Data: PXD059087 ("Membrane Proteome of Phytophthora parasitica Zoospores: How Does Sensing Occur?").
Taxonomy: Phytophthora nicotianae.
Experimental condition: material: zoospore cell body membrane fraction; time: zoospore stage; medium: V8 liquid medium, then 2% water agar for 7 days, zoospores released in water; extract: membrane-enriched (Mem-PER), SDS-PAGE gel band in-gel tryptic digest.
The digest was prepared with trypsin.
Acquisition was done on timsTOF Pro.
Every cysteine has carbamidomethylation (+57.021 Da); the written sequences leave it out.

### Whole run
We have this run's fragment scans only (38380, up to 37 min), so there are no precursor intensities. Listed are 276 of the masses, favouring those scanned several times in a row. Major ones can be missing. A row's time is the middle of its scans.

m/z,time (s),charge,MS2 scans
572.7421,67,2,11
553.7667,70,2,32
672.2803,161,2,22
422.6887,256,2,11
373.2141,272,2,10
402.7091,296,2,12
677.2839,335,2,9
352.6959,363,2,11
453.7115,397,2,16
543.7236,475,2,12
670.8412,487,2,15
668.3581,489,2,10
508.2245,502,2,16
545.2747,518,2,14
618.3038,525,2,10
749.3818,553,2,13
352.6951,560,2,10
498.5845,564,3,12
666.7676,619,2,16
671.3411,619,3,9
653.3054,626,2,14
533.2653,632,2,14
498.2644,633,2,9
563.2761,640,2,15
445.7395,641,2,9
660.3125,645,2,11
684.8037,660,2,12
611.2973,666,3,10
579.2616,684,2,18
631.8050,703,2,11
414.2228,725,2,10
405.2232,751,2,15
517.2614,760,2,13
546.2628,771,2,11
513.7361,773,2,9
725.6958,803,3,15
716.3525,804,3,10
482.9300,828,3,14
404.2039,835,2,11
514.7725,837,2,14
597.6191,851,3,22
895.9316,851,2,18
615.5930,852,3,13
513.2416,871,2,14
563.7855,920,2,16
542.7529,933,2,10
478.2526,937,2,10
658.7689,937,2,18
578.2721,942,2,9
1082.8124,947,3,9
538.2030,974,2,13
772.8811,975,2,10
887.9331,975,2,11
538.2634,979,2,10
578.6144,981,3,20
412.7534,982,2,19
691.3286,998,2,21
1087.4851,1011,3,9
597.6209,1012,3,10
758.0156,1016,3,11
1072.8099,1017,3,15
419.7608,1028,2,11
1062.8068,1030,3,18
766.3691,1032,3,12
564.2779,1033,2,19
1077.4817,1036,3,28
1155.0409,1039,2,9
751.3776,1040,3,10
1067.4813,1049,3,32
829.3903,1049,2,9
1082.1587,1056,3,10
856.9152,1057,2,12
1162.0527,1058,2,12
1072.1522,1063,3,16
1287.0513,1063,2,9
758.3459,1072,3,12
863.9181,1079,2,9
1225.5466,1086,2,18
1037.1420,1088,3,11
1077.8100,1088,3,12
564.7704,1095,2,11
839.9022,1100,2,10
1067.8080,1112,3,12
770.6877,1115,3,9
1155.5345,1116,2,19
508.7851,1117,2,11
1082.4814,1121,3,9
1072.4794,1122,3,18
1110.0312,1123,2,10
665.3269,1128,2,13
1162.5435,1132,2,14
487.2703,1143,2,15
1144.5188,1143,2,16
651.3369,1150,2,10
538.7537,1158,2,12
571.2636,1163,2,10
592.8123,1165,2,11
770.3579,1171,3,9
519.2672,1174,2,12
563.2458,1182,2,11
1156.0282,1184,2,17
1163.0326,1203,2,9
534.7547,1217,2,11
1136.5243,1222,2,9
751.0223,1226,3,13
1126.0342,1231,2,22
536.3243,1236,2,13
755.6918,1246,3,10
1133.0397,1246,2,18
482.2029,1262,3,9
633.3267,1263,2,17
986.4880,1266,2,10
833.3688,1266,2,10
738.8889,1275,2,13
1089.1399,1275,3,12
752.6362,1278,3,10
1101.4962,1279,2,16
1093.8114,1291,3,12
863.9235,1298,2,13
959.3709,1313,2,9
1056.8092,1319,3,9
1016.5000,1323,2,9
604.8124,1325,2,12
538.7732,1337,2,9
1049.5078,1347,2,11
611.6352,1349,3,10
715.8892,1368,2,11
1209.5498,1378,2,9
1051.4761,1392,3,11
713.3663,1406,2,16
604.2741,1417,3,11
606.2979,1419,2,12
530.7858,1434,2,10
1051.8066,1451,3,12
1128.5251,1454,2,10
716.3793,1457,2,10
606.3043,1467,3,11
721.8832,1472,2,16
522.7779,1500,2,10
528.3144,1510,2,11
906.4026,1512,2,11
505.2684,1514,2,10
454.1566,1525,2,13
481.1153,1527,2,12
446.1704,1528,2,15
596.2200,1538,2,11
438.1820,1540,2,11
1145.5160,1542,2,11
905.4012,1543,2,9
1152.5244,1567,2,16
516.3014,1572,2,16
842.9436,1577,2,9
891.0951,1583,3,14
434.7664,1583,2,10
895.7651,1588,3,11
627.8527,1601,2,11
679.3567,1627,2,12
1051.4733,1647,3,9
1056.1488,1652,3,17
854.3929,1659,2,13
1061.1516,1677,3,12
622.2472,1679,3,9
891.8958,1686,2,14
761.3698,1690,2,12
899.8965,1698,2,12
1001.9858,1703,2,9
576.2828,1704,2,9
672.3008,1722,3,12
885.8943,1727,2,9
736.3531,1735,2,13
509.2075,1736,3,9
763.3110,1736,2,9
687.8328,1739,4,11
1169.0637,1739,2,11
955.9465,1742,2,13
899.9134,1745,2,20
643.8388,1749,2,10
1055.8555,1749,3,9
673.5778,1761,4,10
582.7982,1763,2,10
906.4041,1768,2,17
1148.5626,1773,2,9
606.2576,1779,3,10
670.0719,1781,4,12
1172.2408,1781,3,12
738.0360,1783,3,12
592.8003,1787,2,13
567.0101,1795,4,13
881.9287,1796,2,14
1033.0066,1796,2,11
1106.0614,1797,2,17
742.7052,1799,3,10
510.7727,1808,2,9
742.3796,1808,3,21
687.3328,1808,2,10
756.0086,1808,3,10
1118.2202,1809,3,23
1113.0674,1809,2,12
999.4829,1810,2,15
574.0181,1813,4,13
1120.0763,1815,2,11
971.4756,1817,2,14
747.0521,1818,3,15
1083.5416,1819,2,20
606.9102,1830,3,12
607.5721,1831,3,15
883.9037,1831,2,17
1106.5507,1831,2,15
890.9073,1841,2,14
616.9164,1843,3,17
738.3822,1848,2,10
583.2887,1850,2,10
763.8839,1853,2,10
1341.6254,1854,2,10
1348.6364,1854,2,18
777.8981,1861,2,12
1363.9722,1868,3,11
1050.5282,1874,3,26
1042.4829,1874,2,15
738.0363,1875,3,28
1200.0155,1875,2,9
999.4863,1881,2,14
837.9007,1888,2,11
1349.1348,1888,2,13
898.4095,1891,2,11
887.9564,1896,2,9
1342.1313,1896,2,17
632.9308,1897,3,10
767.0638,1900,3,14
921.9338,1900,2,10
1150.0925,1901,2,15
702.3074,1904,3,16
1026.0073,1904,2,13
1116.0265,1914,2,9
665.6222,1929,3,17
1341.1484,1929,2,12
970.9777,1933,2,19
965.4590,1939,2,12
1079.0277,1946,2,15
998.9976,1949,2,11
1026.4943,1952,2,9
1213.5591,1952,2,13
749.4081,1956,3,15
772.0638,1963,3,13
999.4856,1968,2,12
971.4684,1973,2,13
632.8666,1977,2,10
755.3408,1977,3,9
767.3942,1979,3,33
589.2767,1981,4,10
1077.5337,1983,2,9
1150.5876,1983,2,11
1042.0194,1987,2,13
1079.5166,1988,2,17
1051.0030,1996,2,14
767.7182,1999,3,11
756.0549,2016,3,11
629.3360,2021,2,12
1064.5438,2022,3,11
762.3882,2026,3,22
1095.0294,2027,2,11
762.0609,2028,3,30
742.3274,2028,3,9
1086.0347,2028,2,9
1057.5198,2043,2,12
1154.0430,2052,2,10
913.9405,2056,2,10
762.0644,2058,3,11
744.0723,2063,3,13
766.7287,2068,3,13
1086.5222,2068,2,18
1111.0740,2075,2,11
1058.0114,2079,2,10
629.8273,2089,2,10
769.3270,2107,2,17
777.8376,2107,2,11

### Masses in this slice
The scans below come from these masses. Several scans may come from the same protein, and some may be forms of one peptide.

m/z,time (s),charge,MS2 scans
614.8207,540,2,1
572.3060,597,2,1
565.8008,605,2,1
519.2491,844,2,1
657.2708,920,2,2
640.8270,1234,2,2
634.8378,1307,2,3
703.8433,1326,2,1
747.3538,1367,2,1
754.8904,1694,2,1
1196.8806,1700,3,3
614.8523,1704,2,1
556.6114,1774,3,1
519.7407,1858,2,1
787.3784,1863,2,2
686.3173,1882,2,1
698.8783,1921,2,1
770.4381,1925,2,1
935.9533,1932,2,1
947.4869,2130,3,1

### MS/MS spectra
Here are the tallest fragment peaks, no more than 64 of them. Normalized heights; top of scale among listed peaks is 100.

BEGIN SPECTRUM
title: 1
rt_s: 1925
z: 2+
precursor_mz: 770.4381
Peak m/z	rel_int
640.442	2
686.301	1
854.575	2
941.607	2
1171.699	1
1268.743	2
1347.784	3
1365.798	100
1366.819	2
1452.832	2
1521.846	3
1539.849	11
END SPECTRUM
Putative peptide: SSPPTESTIPLAVLK (confident)
Interpreted peaks: y6 = 640.442, y8 = 854.575, y9 = 941.607, y11 = 1171.699, y12 = 1268.743, y13 = 1365.798, y14 = 1452.832, b7 = 686.301, y13-H2O = 1347.784

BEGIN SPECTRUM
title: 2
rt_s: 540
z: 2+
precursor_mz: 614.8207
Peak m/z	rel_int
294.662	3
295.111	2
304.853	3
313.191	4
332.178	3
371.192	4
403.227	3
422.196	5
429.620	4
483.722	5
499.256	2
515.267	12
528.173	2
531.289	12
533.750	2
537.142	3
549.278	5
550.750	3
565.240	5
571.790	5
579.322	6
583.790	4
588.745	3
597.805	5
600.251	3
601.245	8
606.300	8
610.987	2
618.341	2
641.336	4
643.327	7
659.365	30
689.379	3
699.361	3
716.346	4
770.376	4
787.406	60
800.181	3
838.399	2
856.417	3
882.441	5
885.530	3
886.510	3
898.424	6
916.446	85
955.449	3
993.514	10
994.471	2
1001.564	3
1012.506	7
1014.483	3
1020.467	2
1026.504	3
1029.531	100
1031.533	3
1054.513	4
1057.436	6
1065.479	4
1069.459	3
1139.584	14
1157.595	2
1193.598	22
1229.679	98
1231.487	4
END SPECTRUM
Putative peptide: AQLEQQQEVR (confident)
Interpreted peaks: y3 = 403.227, y4 = 531.289, y6 = 787.406, y7 = 916.446, y8 = 1029.531, y8++ = 515.267, y9 = 1157.595, b3 = 313.191, b8 = 955.449, b9 = 1054.513, y5-H2O = 641.336, y6-NH3 = 770.376, y7-H2O = 898.424, y8-NH3 = 1012.506, y9-H2O = 1139.584, precursor-NH3++ = 606.300, int(QLE) = 371.192

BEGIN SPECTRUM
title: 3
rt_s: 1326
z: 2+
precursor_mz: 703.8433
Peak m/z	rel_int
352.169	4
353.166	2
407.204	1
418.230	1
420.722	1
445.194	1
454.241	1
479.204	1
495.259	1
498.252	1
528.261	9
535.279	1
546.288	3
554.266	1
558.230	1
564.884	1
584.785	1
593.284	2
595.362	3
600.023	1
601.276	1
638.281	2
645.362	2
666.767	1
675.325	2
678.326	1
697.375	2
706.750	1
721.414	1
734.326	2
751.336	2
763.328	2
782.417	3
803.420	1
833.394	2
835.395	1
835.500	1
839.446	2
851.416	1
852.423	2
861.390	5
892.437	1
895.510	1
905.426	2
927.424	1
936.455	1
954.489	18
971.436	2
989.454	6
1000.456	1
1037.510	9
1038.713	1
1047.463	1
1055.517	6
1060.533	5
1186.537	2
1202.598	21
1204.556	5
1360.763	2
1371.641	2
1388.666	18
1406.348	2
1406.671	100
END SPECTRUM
Putative peptide: GFFTN(deam)GHVQVDGK (fairly confident)
Interpreted peaks: y4 = 418.230, y5 = 546.288, y6 = 645.362, y7 = 782.417, y8 = 839.446, y10 = 1055.517, y10++ = 528.261, y11 = 1202.598, y12++ = 675.325, b3 = 352.169, b8 = 861.390, b9 = 989.454, y9-H2O = 936.455, y10-H2O = 1037.510, y11-NH3++ = 593.284, b9-H2O = 971.436, b11-NH3 = 1186.537, a8 = 833.394, precursor = 1406.671

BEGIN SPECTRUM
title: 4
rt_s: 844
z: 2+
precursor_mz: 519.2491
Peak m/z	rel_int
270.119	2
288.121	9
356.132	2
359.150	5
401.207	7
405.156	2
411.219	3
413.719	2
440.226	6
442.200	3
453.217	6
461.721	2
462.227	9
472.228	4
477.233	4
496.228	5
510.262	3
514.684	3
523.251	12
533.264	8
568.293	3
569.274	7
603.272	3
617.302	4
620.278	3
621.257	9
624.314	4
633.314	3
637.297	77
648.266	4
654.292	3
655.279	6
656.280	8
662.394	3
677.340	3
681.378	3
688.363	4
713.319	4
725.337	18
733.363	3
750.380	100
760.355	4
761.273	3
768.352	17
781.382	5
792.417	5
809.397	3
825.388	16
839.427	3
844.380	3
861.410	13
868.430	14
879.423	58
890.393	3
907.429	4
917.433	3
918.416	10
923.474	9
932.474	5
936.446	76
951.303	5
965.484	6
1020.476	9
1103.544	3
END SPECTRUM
Putative peptide: TGELNFNDK (confident)
Interpreted peaks: y4 = 523.251, y5 = 637.297, y6 = 750.380, y7 = 879.423, y8 = 936.446, b3 = 288.121, b4 = 401.207, y7-H2O = 861.410

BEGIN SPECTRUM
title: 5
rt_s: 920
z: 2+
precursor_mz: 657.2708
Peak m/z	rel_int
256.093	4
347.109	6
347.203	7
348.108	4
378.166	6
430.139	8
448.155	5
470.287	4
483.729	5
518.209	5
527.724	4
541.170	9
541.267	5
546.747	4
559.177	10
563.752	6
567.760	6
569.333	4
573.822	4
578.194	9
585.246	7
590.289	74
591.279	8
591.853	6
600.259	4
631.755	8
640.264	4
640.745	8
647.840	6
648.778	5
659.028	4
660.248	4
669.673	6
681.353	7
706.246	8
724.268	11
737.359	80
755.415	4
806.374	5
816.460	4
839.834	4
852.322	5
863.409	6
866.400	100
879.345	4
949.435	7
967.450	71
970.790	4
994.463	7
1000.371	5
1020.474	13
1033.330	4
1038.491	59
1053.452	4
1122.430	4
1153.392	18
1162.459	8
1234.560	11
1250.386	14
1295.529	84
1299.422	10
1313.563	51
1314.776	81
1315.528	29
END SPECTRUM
Putative peptide: DCATEFGADATR (confident)
Interpreted peaks: y3 = 347.203, y6 = 590.289, y7 = 737.359, y8 = 866.400, y9 = 967.450, y10 = 1038.491, b4 = 448.155, b6 = 724.268, b8 = 852.322, y9-H2O = 949.435, y10-H2O = 1020.474, b4-H2O = 430.139, b5-H2O = 559.177, b6-H2O = 706.246, int(TEF) = 378.166

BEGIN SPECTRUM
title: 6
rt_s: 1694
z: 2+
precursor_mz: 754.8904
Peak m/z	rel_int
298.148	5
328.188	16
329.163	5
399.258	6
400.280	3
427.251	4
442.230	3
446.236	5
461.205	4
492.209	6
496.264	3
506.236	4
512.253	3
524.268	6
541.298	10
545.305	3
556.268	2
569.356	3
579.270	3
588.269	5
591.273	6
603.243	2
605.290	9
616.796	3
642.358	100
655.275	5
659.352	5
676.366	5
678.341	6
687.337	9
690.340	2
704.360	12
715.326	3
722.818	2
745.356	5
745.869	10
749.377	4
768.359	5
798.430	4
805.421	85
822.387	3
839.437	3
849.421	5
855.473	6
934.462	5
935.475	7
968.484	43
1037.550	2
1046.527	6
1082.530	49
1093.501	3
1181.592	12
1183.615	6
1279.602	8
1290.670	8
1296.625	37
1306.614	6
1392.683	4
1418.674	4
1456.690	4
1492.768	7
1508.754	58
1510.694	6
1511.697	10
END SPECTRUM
Putative peptide: VIDVNYYPVAEAR (confident)
Interpreted peaks: y4 = 446.236, y5 = 545.305, y6 = 642.358, y7 = 805.421, y8 = 968.484, y9 = 1082.530, y10 = 1181.592, y11 = 1296.625, b3 = 328.188, b4 = 427.251, b5 = 541.298, b6 = 704.360, y11-NH3 = 1279.602, y12-NH3 = 1392.683, b5-NH3 = 524.268, b6-NH3 = 687.337, b7-H2O = 849.421, b9-NH3 = 1046.527, a4 = 399.258, a6 = 676.366, int(IDVN) = 442.230, int(DVNY) = 492.209

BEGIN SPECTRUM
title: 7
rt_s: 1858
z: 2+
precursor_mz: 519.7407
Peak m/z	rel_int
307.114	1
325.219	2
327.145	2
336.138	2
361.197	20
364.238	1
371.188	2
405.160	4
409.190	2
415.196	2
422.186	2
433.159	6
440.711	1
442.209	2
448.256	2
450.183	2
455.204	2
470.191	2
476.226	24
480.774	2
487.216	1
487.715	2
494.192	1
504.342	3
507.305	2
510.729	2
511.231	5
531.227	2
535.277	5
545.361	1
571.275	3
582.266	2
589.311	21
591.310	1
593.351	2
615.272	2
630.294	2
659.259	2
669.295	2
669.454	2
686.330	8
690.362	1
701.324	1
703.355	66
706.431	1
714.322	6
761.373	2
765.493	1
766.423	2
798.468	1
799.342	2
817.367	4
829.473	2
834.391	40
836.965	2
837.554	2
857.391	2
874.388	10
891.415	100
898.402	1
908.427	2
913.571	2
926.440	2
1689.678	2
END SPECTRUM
Putative peptide: FGMNIDWR (confident)
Interpreted peaks: y2 = 361.197, y3 = 476.226, y4 = 589.311, y5 = 703.355, y6 = 834.391, y7 = 891.415, b3 = 336.138, b4 = 450.183, y5-NH3 = 686.330, y6-NH3 = 817.367, y6-NH3++ = 409.190, y7-NH3 = 874.388, b4-NH3 = 433.159, a4 = 422.186, precursor-NH3++ = 511.231, int(IDW) = 415.196

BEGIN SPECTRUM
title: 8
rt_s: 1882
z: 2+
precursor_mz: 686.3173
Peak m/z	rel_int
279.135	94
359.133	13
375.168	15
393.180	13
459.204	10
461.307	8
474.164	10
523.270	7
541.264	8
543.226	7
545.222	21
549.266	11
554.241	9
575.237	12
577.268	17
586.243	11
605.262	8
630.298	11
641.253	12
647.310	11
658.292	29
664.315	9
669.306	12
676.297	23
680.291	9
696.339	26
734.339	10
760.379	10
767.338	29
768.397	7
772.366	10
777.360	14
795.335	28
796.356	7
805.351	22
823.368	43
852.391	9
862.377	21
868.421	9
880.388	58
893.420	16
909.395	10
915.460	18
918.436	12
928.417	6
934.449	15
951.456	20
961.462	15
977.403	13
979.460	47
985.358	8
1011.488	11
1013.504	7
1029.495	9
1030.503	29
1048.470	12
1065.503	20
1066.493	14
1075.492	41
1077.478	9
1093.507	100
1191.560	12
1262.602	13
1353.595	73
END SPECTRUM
Putative peptide: unidentified

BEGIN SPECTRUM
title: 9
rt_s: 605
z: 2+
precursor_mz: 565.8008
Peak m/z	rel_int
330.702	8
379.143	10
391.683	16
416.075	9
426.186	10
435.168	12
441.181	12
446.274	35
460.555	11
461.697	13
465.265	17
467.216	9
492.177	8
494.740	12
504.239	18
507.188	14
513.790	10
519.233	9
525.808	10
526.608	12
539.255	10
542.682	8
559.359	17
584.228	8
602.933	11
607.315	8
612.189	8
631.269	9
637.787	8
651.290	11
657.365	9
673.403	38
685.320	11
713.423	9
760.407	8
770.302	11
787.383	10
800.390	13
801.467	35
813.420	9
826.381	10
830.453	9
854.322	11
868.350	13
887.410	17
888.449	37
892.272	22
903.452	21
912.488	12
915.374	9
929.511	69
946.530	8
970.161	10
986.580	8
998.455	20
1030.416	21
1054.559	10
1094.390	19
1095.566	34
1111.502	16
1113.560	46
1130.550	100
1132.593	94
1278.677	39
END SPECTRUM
Putative peptide: SNQQNLGTIR (fairly confident)
Interpreted peaks: y4 = 446.274, y5 = 559.359, y6 = 673.403, y7 = 801.467, y8 = 929.511, y8++ = 465.265, y8-NH3 = 912.488, b4-NH3 = 441.181, b8-NH3 = 826.381

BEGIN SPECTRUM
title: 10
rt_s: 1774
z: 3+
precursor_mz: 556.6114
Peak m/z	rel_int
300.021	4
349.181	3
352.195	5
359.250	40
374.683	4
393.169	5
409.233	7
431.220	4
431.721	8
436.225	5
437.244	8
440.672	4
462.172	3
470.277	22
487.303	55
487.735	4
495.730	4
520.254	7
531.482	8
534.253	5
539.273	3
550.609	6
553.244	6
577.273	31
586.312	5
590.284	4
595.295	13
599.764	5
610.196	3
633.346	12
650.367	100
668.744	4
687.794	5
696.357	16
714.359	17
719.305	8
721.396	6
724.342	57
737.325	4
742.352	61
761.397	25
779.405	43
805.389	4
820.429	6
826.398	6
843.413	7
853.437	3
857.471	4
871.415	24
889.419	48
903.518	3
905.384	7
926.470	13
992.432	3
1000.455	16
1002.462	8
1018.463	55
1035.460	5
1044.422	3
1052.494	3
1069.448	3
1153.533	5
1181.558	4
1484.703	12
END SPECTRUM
Putative peptide: EGLHTGFFEYQIAR (fairly confident)
Interpreted peaks: y4 = 487.303, y5 = 650.367, y6 = 779.405, y7 = 926.470, b7 = 742.352, b8 = 889.419, b9 = 1018.463, y4-NH3 = 470.277, y5-NH3 = 633.346, y6-H2O = 761.397, b5-H2O = 520.254, b6-H2O = 577.273, b7-H2O = 724.342, b8-H2O = 871.415, b9-H2O = 1000.455, a7 = 714.359, precursor-H2O+++ = 550.609, int(LHT) = 352.195, int(EYQI) = 534.253

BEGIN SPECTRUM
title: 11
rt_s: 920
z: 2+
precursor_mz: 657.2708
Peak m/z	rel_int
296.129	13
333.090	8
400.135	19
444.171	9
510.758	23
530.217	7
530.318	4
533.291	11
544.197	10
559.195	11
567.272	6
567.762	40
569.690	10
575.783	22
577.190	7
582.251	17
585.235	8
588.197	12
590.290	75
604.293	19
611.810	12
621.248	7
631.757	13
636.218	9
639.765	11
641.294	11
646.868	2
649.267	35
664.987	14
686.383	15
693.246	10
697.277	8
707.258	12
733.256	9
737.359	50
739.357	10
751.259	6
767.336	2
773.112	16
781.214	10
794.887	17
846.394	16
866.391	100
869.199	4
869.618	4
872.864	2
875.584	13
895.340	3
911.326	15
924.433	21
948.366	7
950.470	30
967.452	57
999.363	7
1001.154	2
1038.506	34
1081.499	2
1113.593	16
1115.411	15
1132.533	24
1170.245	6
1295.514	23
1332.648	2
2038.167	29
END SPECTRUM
Same precursor as scan 5 and at about the same time. Recurring here: scan 5's y6, y7, y8 and y9.
Putative peptide: DCATEFGADATR (fairly confident)
Interpreted peaks: y6 = 590.290, y7 = 737.359, y8 = 866.391, y9 = 967.452, b5 = 577.190

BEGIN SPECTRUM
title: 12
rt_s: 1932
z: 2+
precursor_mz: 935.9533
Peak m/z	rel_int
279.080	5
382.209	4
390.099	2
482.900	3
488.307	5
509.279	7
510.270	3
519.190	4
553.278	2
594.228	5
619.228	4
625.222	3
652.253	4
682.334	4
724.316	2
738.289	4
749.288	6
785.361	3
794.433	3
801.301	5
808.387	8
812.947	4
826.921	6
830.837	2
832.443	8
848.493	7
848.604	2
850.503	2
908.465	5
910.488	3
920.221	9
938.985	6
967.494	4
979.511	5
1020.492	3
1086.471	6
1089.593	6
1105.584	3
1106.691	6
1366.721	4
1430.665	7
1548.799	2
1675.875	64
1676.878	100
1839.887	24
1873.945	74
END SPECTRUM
Putative peptide: unknown

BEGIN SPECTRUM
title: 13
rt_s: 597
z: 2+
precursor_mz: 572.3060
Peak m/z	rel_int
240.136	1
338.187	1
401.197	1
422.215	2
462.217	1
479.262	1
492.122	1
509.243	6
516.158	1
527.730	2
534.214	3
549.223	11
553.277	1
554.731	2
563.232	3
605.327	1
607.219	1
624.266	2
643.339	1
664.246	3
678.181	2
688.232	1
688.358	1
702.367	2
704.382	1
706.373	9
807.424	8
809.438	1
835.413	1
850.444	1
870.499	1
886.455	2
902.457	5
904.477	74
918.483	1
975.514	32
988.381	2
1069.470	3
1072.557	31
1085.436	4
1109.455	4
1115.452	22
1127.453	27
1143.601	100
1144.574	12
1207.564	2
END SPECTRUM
Putative peptide: APAPTTETVTR (confident)
Interpreted peaks: y5 = 605.327, y6 = 706.373, y7 = 807.424, y8 = 904.477, y9 = 975.514, y10 = 1072.557, b3 = 240.136, y6-H2O = 688.358, precursor = 1143.601

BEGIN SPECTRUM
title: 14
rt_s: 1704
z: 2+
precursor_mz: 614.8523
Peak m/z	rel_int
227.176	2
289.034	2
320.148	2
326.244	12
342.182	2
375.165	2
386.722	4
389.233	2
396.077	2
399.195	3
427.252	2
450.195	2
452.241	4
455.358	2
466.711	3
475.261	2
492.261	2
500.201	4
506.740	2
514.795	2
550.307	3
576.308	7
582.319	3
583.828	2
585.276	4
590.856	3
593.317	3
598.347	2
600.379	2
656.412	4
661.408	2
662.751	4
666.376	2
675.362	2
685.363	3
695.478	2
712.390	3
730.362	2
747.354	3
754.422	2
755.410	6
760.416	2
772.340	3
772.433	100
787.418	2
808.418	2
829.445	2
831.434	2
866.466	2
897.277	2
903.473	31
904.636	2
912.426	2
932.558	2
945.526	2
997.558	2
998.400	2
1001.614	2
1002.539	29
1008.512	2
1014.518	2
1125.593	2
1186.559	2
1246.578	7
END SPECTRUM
Putative peptide: LLVMPVTASAAR (fairly confident)
Interpreted peaks: y5 = 475.261, y6 = 576.308, y8 = 772.433, y8++ = 386.722, y9 = 903.473, y9++ = 452.241, y10 = 1002.539, b2 = 227.176, b3 = 326.244, y8-H2O = 754.422, y8-NH3 = 755.410

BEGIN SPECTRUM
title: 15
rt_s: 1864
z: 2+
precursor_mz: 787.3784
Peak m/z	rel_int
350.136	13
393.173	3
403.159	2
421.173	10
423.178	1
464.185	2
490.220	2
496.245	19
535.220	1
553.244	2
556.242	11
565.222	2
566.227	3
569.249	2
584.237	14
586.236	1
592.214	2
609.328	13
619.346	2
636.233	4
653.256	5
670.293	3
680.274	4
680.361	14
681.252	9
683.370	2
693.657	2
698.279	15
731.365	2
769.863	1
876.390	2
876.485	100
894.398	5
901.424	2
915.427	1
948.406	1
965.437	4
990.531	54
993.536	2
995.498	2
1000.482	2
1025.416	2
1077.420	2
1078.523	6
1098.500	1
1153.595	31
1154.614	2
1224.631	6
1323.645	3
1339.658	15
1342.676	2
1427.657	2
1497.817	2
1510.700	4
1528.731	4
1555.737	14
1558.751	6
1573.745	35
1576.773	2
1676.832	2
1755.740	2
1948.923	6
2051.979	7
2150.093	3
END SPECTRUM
Putative peptide: SFDAYNPVALGEYK (confident)
Interpreted peaks: y4 = 496.245, y5 = 609.328, y6 = 680.361, y8 = 876.485, y9 = 990.531, y10 = 1153.595, y11 = 1224.631, y12 = 1339.658, b3 = 350.136, b4 = 421.173, b5 = 584.237, b6 = 698.279, b8 = 894.398, b9 = 965.437, b10 = 1078.523, b13 = 1427.657, b4-H2O = 403.159, b5-H2O = 566.227, b6-H2O = 680.274, b6-NH3 = 681.252, b8-H2O = 876.390, b9-NH3 = 948.406, a5 = 556.242

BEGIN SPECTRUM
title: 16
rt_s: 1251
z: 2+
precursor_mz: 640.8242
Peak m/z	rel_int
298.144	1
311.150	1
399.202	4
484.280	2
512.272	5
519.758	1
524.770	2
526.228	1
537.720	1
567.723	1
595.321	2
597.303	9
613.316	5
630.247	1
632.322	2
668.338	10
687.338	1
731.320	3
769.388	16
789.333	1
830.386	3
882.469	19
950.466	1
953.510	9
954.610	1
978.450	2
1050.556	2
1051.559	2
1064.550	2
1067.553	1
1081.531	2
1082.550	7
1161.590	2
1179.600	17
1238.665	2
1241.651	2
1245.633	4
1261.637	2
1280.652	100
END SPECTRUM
Putative peptide: TPEALTASTFSR (confident)
Interpreted peaks: y5 = 597.303, y6 = 668.338, y7 = 769.388, y8 = 882.469, y9 = 953.510, y10 = 1082.550, y11 = 1179.600, b5 = 512.272, b6 = 613.316, y10-H2O = 1064.550, y11-H2O = 1161.590, a5 = 484.280, precursor-NH3++ = 632.322, precursor = 1280.652

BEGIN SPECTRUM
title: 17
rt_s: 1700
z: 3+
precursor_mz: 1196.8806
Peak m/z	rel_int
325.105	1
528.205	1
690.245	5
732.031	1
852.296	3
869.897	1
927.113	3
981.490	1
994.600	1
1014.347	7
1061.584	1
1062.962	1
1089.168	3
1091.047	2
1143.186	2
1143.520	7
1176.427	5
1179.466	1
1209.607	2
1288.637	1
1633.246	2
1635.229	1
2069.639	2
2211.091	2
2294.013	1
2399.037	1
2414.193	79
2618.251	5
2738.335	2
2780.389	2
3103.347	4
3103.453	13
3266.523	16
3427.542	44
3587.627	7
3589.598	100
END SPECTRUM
Putative peptide: unassigned

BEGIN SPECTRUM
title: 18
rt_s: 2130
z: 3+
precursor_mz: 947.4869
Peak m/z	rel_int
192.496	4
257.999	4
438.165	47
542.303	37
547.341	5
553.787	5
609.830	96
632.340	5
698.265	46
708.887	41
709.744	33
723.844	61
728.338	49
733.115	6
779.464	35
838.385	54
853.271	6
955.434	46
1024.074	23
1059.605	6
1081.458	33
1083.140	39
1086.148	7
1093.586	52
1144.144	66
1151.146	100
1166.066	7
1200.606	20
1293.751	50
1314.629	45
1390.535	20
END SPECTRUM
Putative peptide: no peptide assigned

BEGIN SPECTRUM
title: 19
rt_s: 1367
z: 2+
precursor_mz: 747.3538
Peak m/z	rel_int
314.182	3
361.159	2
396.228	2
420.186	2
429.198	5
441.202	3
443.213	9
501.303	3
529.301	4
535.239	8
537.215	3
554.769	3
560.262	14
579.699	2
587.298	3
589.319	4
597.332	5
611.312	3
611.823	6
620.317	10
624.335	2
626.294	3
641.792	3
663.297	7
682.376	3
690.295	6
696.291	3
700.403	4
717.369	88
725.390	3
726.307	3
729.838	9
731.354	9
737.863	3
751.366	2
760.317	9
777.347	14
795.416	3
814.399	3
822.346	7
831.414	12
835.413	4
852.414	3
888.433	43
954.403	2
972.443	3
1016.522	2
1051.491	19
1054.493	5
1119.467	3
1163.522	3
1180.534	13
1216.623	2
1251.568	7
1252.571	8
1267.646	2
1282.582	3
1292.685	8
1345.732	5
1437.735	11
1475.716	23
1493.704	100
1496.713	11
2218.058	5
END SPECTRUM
Putative peptide: ELAEYGNPPNFSR (confident)
Interpreted peaks: y5 = 620.317, y6 = 717.369, y7 = 831.414, y8 = 888.433, y9 = 1051.491, y10 = 1180.534, y11 = 1251.568, y11++ = 626.294, b4 = 443.213, b6 = 663.297, b7 = 777.347, y7-NH3 = 814.399, y10-NH3 = 1163.522, b7-NH3 = 760.317, b9-NH3 = 954.403, precursor = 1493.704, y11 isotope = 1252.571

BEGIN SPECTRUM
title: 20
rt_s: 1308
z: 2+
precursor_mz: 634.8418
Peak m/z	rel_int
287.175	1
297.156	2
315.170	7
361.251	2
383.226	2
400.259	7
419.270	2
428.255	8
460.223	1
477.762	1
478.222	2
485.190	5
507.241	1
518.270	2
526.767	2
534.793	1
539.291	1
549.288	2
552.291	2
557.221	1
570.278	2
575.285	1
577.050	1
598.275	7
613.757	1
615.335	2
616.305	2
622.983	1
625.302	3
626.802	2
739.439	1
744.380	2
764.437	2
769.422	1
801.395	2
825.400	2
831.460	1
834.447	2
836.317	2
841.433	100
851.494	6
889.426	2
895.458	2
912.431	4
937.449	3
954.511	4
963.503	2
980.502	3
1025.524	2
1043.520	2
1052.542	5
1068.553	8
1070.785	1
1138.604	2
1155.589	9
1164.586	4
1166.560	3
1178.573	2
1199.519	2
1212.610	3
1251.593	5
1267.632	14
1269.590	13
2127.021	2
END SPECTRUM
Putative peptide: ISNIPEEEIPK (confident)
Interpreted peaks: y5 = 615.335, y6 = 744.380, y7 = 841.433, y8 = 954.511, y8++ = 477.762, y9 = 1068.553, y10 = 1155.589, b3 = 315.170, b4 = 428.255, b8 = 912.431, b9 = 1025.524, b3-H2O = 297.156, a3 = 287.175, a4 = 400.259, int(PEEE) = 485.190, int(PEEEI) = 598.275

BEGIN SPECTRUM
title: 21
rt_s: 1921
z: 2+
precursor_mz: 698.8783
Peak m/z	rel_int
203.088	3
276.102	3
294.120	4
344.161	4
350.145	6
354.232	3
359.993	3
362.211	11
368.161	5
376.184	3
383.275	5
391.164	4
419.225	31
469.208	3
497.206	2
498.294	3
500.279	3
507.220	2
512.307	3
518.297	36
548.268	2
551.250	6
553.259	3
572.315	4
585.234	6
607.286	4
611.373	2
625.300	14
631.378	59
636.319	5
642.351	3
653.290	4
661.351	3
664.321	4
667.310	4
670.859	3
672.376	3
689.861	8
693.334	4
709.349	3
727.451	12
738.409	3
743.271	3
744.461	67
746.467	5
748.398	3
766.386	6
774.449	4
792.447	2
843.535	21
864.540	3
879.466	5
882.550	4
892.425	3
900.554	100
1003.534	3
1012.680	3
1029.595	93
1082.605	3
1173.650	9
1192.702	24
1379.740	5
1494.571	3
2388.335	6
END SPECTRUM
Putative peptide: GFYEGVLLVGSQK (confident)
Interpreted peaks: y4 = 419.225, y5 = 518.297, y6 = 631.378, y7 = 744.461, y8 = 843.535, y9 = 900.554, y10 = 1029.595, b3 = 368.161, b4 = 497.206, b6 = 653.290, b7 = 766.386, b8 = 879.466, y5-H2O = 500.279, y9-H2O = 882.550, y12-H2O++ = 661.351, b3-H2O = 350.145, a4 = 469.208, a6 = 625.300, precursor-H2O++ = 689.861

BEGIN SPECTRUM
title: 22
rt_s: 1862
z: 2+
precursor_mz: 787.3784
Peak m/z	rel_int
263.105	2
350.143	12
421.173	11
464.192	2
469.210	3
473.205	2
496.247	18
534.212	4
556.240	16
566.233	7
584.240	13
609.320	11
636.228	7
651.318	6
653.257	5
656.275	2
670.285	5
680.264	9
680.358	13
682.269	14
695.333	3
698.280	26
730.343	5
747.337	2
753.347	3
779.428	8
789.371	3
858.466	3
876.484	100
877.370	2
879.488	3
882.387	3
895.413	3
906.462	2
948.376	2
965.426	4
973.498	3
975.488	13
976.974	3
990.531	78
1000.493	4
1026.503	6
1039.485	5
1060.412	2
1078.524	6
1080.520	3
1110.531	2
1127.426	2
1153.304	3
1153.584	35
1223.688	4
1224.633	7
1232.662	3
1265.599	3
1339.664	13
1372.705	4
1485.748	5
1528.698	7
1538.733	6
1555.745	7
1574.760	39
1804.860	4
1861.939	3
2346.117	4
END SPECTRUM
The same precursor as scan 15 and at about the same time. Recurring here: scan 15's y4, y5, y6, y8, y9, y10, y11 and y12.
Putative peptide: SFDAYNPVALGEYK (confident)
Interpreted peaks: y4 = 496.247, y5 = 609.320, y6 = 680.358, y7 = 779.428, y8 = 876.484, y9 = 990.531, y10 = 1153.584, y11 = 1224.633, y12 = 1339.664, b4 = 421.173, b5 = 584.240, b6 = 698.280, b9 = 965.426, b10 = 1078.524, y8-H2O = 858.466, y9-NH3 = 973.498, b5-H2O = 566.233, b6-H2O = 680.264, b8-NH3 = 877.370, a5 = 556.240, a6 = 670.285, int(FD) = 263.105

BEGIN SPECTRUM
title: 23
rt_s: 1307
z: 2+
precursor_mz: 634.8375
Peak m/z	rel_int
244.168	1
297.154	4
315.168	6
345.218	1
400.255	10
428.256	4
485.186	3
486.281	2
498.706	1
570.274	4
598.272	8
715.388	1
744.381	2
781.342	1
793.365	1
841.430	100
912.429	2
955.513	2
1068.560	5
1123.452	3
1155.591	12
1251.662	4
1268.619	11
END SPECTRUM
Same precursor as scan 20 and at about the same time. Shared peaks include scan 20's b3, b4, b8, y6, y7, y9 and y10.
Putative peptide: ISNIPEEEIPK (confident)
Interpreted peaks: y2 = 244.168, y6 = 744.381, y7 = 841.430, y9 = 1068.560, y10 = 1155.591, b3 = 315.168, b4 = 428.256, b8 = 912.429, b3-H2O = 297.154, a4 = 400.255, int(PEEE) = 485.186, int(PEEEI) = 598.272

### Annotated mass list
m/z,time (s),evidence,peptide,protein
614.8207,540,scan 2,AQLEQQQEVR,TOG domain-containing protein (W2H5L3)
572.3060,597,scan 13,APAPTTETVTR,Ribonucleoside-diphosphate reductase (A0A0W8CR00)
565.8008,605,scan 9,SNQQNLGTIR,Ribonucleoside-diphosphate reductase (A0A0W8CR00)
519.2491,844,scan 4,TGELNFNDK,leucine--tRNA ligase (A0A0W8DM47)
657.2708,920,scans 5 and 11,DCATEFGADATR,leucine--tRNA ligase (A0A0W8DM47)
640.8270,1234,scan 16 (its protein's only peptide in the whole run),TPEALTASTFSR,EamA domain-containing protein (W2JVW3) (rests on one peptide)
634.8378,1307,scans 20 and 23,ISNIPEEEIPK,leucine--tRNA ligase (A0A0W8DM47)
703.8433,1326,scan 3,GFFTN(deam)GHVQVDGK,leucine--tRNA ligase (A0A0W8DM47)
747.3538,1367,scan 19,ELAEYGNPPNFSR,leucine--tRNA ligase (A0A0W8DM47)
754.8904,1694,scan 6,VIDVNYYPVAEAR,Ribonucleoside-diphosphate reductase (A0A0W8CR00)
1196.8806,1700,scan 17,unlabelled,-
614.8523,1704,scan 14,LLVMPVTASAAR,TOG domain-containing protein (W2H5L3)
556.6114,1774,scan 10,EGLHTGFFEYQIAR,leucine--tRNA ligase (A0A0W8DM47)
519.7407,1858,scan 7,FGMNIDWR,leucine--tRNA ligase (A0A0W8DM47)
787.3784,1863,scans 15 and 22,SFDAYNPVALGEYK,leucine--tRNA ligase (A0A0W8DM47)
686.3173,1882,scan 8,unlabelled,-
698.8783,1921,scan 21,GFYEGVLLVGSQK,leucine--tRNA ligase (A0A0W8DM47)
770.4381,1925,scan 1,SSPPTESTIPLAVLK,leucine--tRNA ligase (A0A0W8DM47)
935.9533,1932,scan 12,unlabelled,-
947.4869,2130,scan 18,unlabelled,-

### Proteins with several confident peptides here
- Scans 1, 3, 4, 5, 7, 10, 11, 15, 19, 20, 21, 22 and 23: 10 peptides of leucine--tRNA ligase (AM588_10011549, A0A0W8DM47). These scans cover residues 118-130, 171-181, 203-210, 480-492, 561-574, 653-667, 714-726, 740-751, 797-805 and 829-842 of its 1108 residues.
- Scans 2 and 14: 2 peptides of TOG domain-containing protein (L915_06308, W2H5L3). These scans cover residues 852-861 and 2159-2170 of its 2759 residues.
- Scans 6, 9 and 13: 3 peptides of Ribonucleoside-diphosphate reductase (AM587_10005292, A0A0W8CR00). These scans cover residues 415-424, 479-491 and 769-779 of its 792 residues.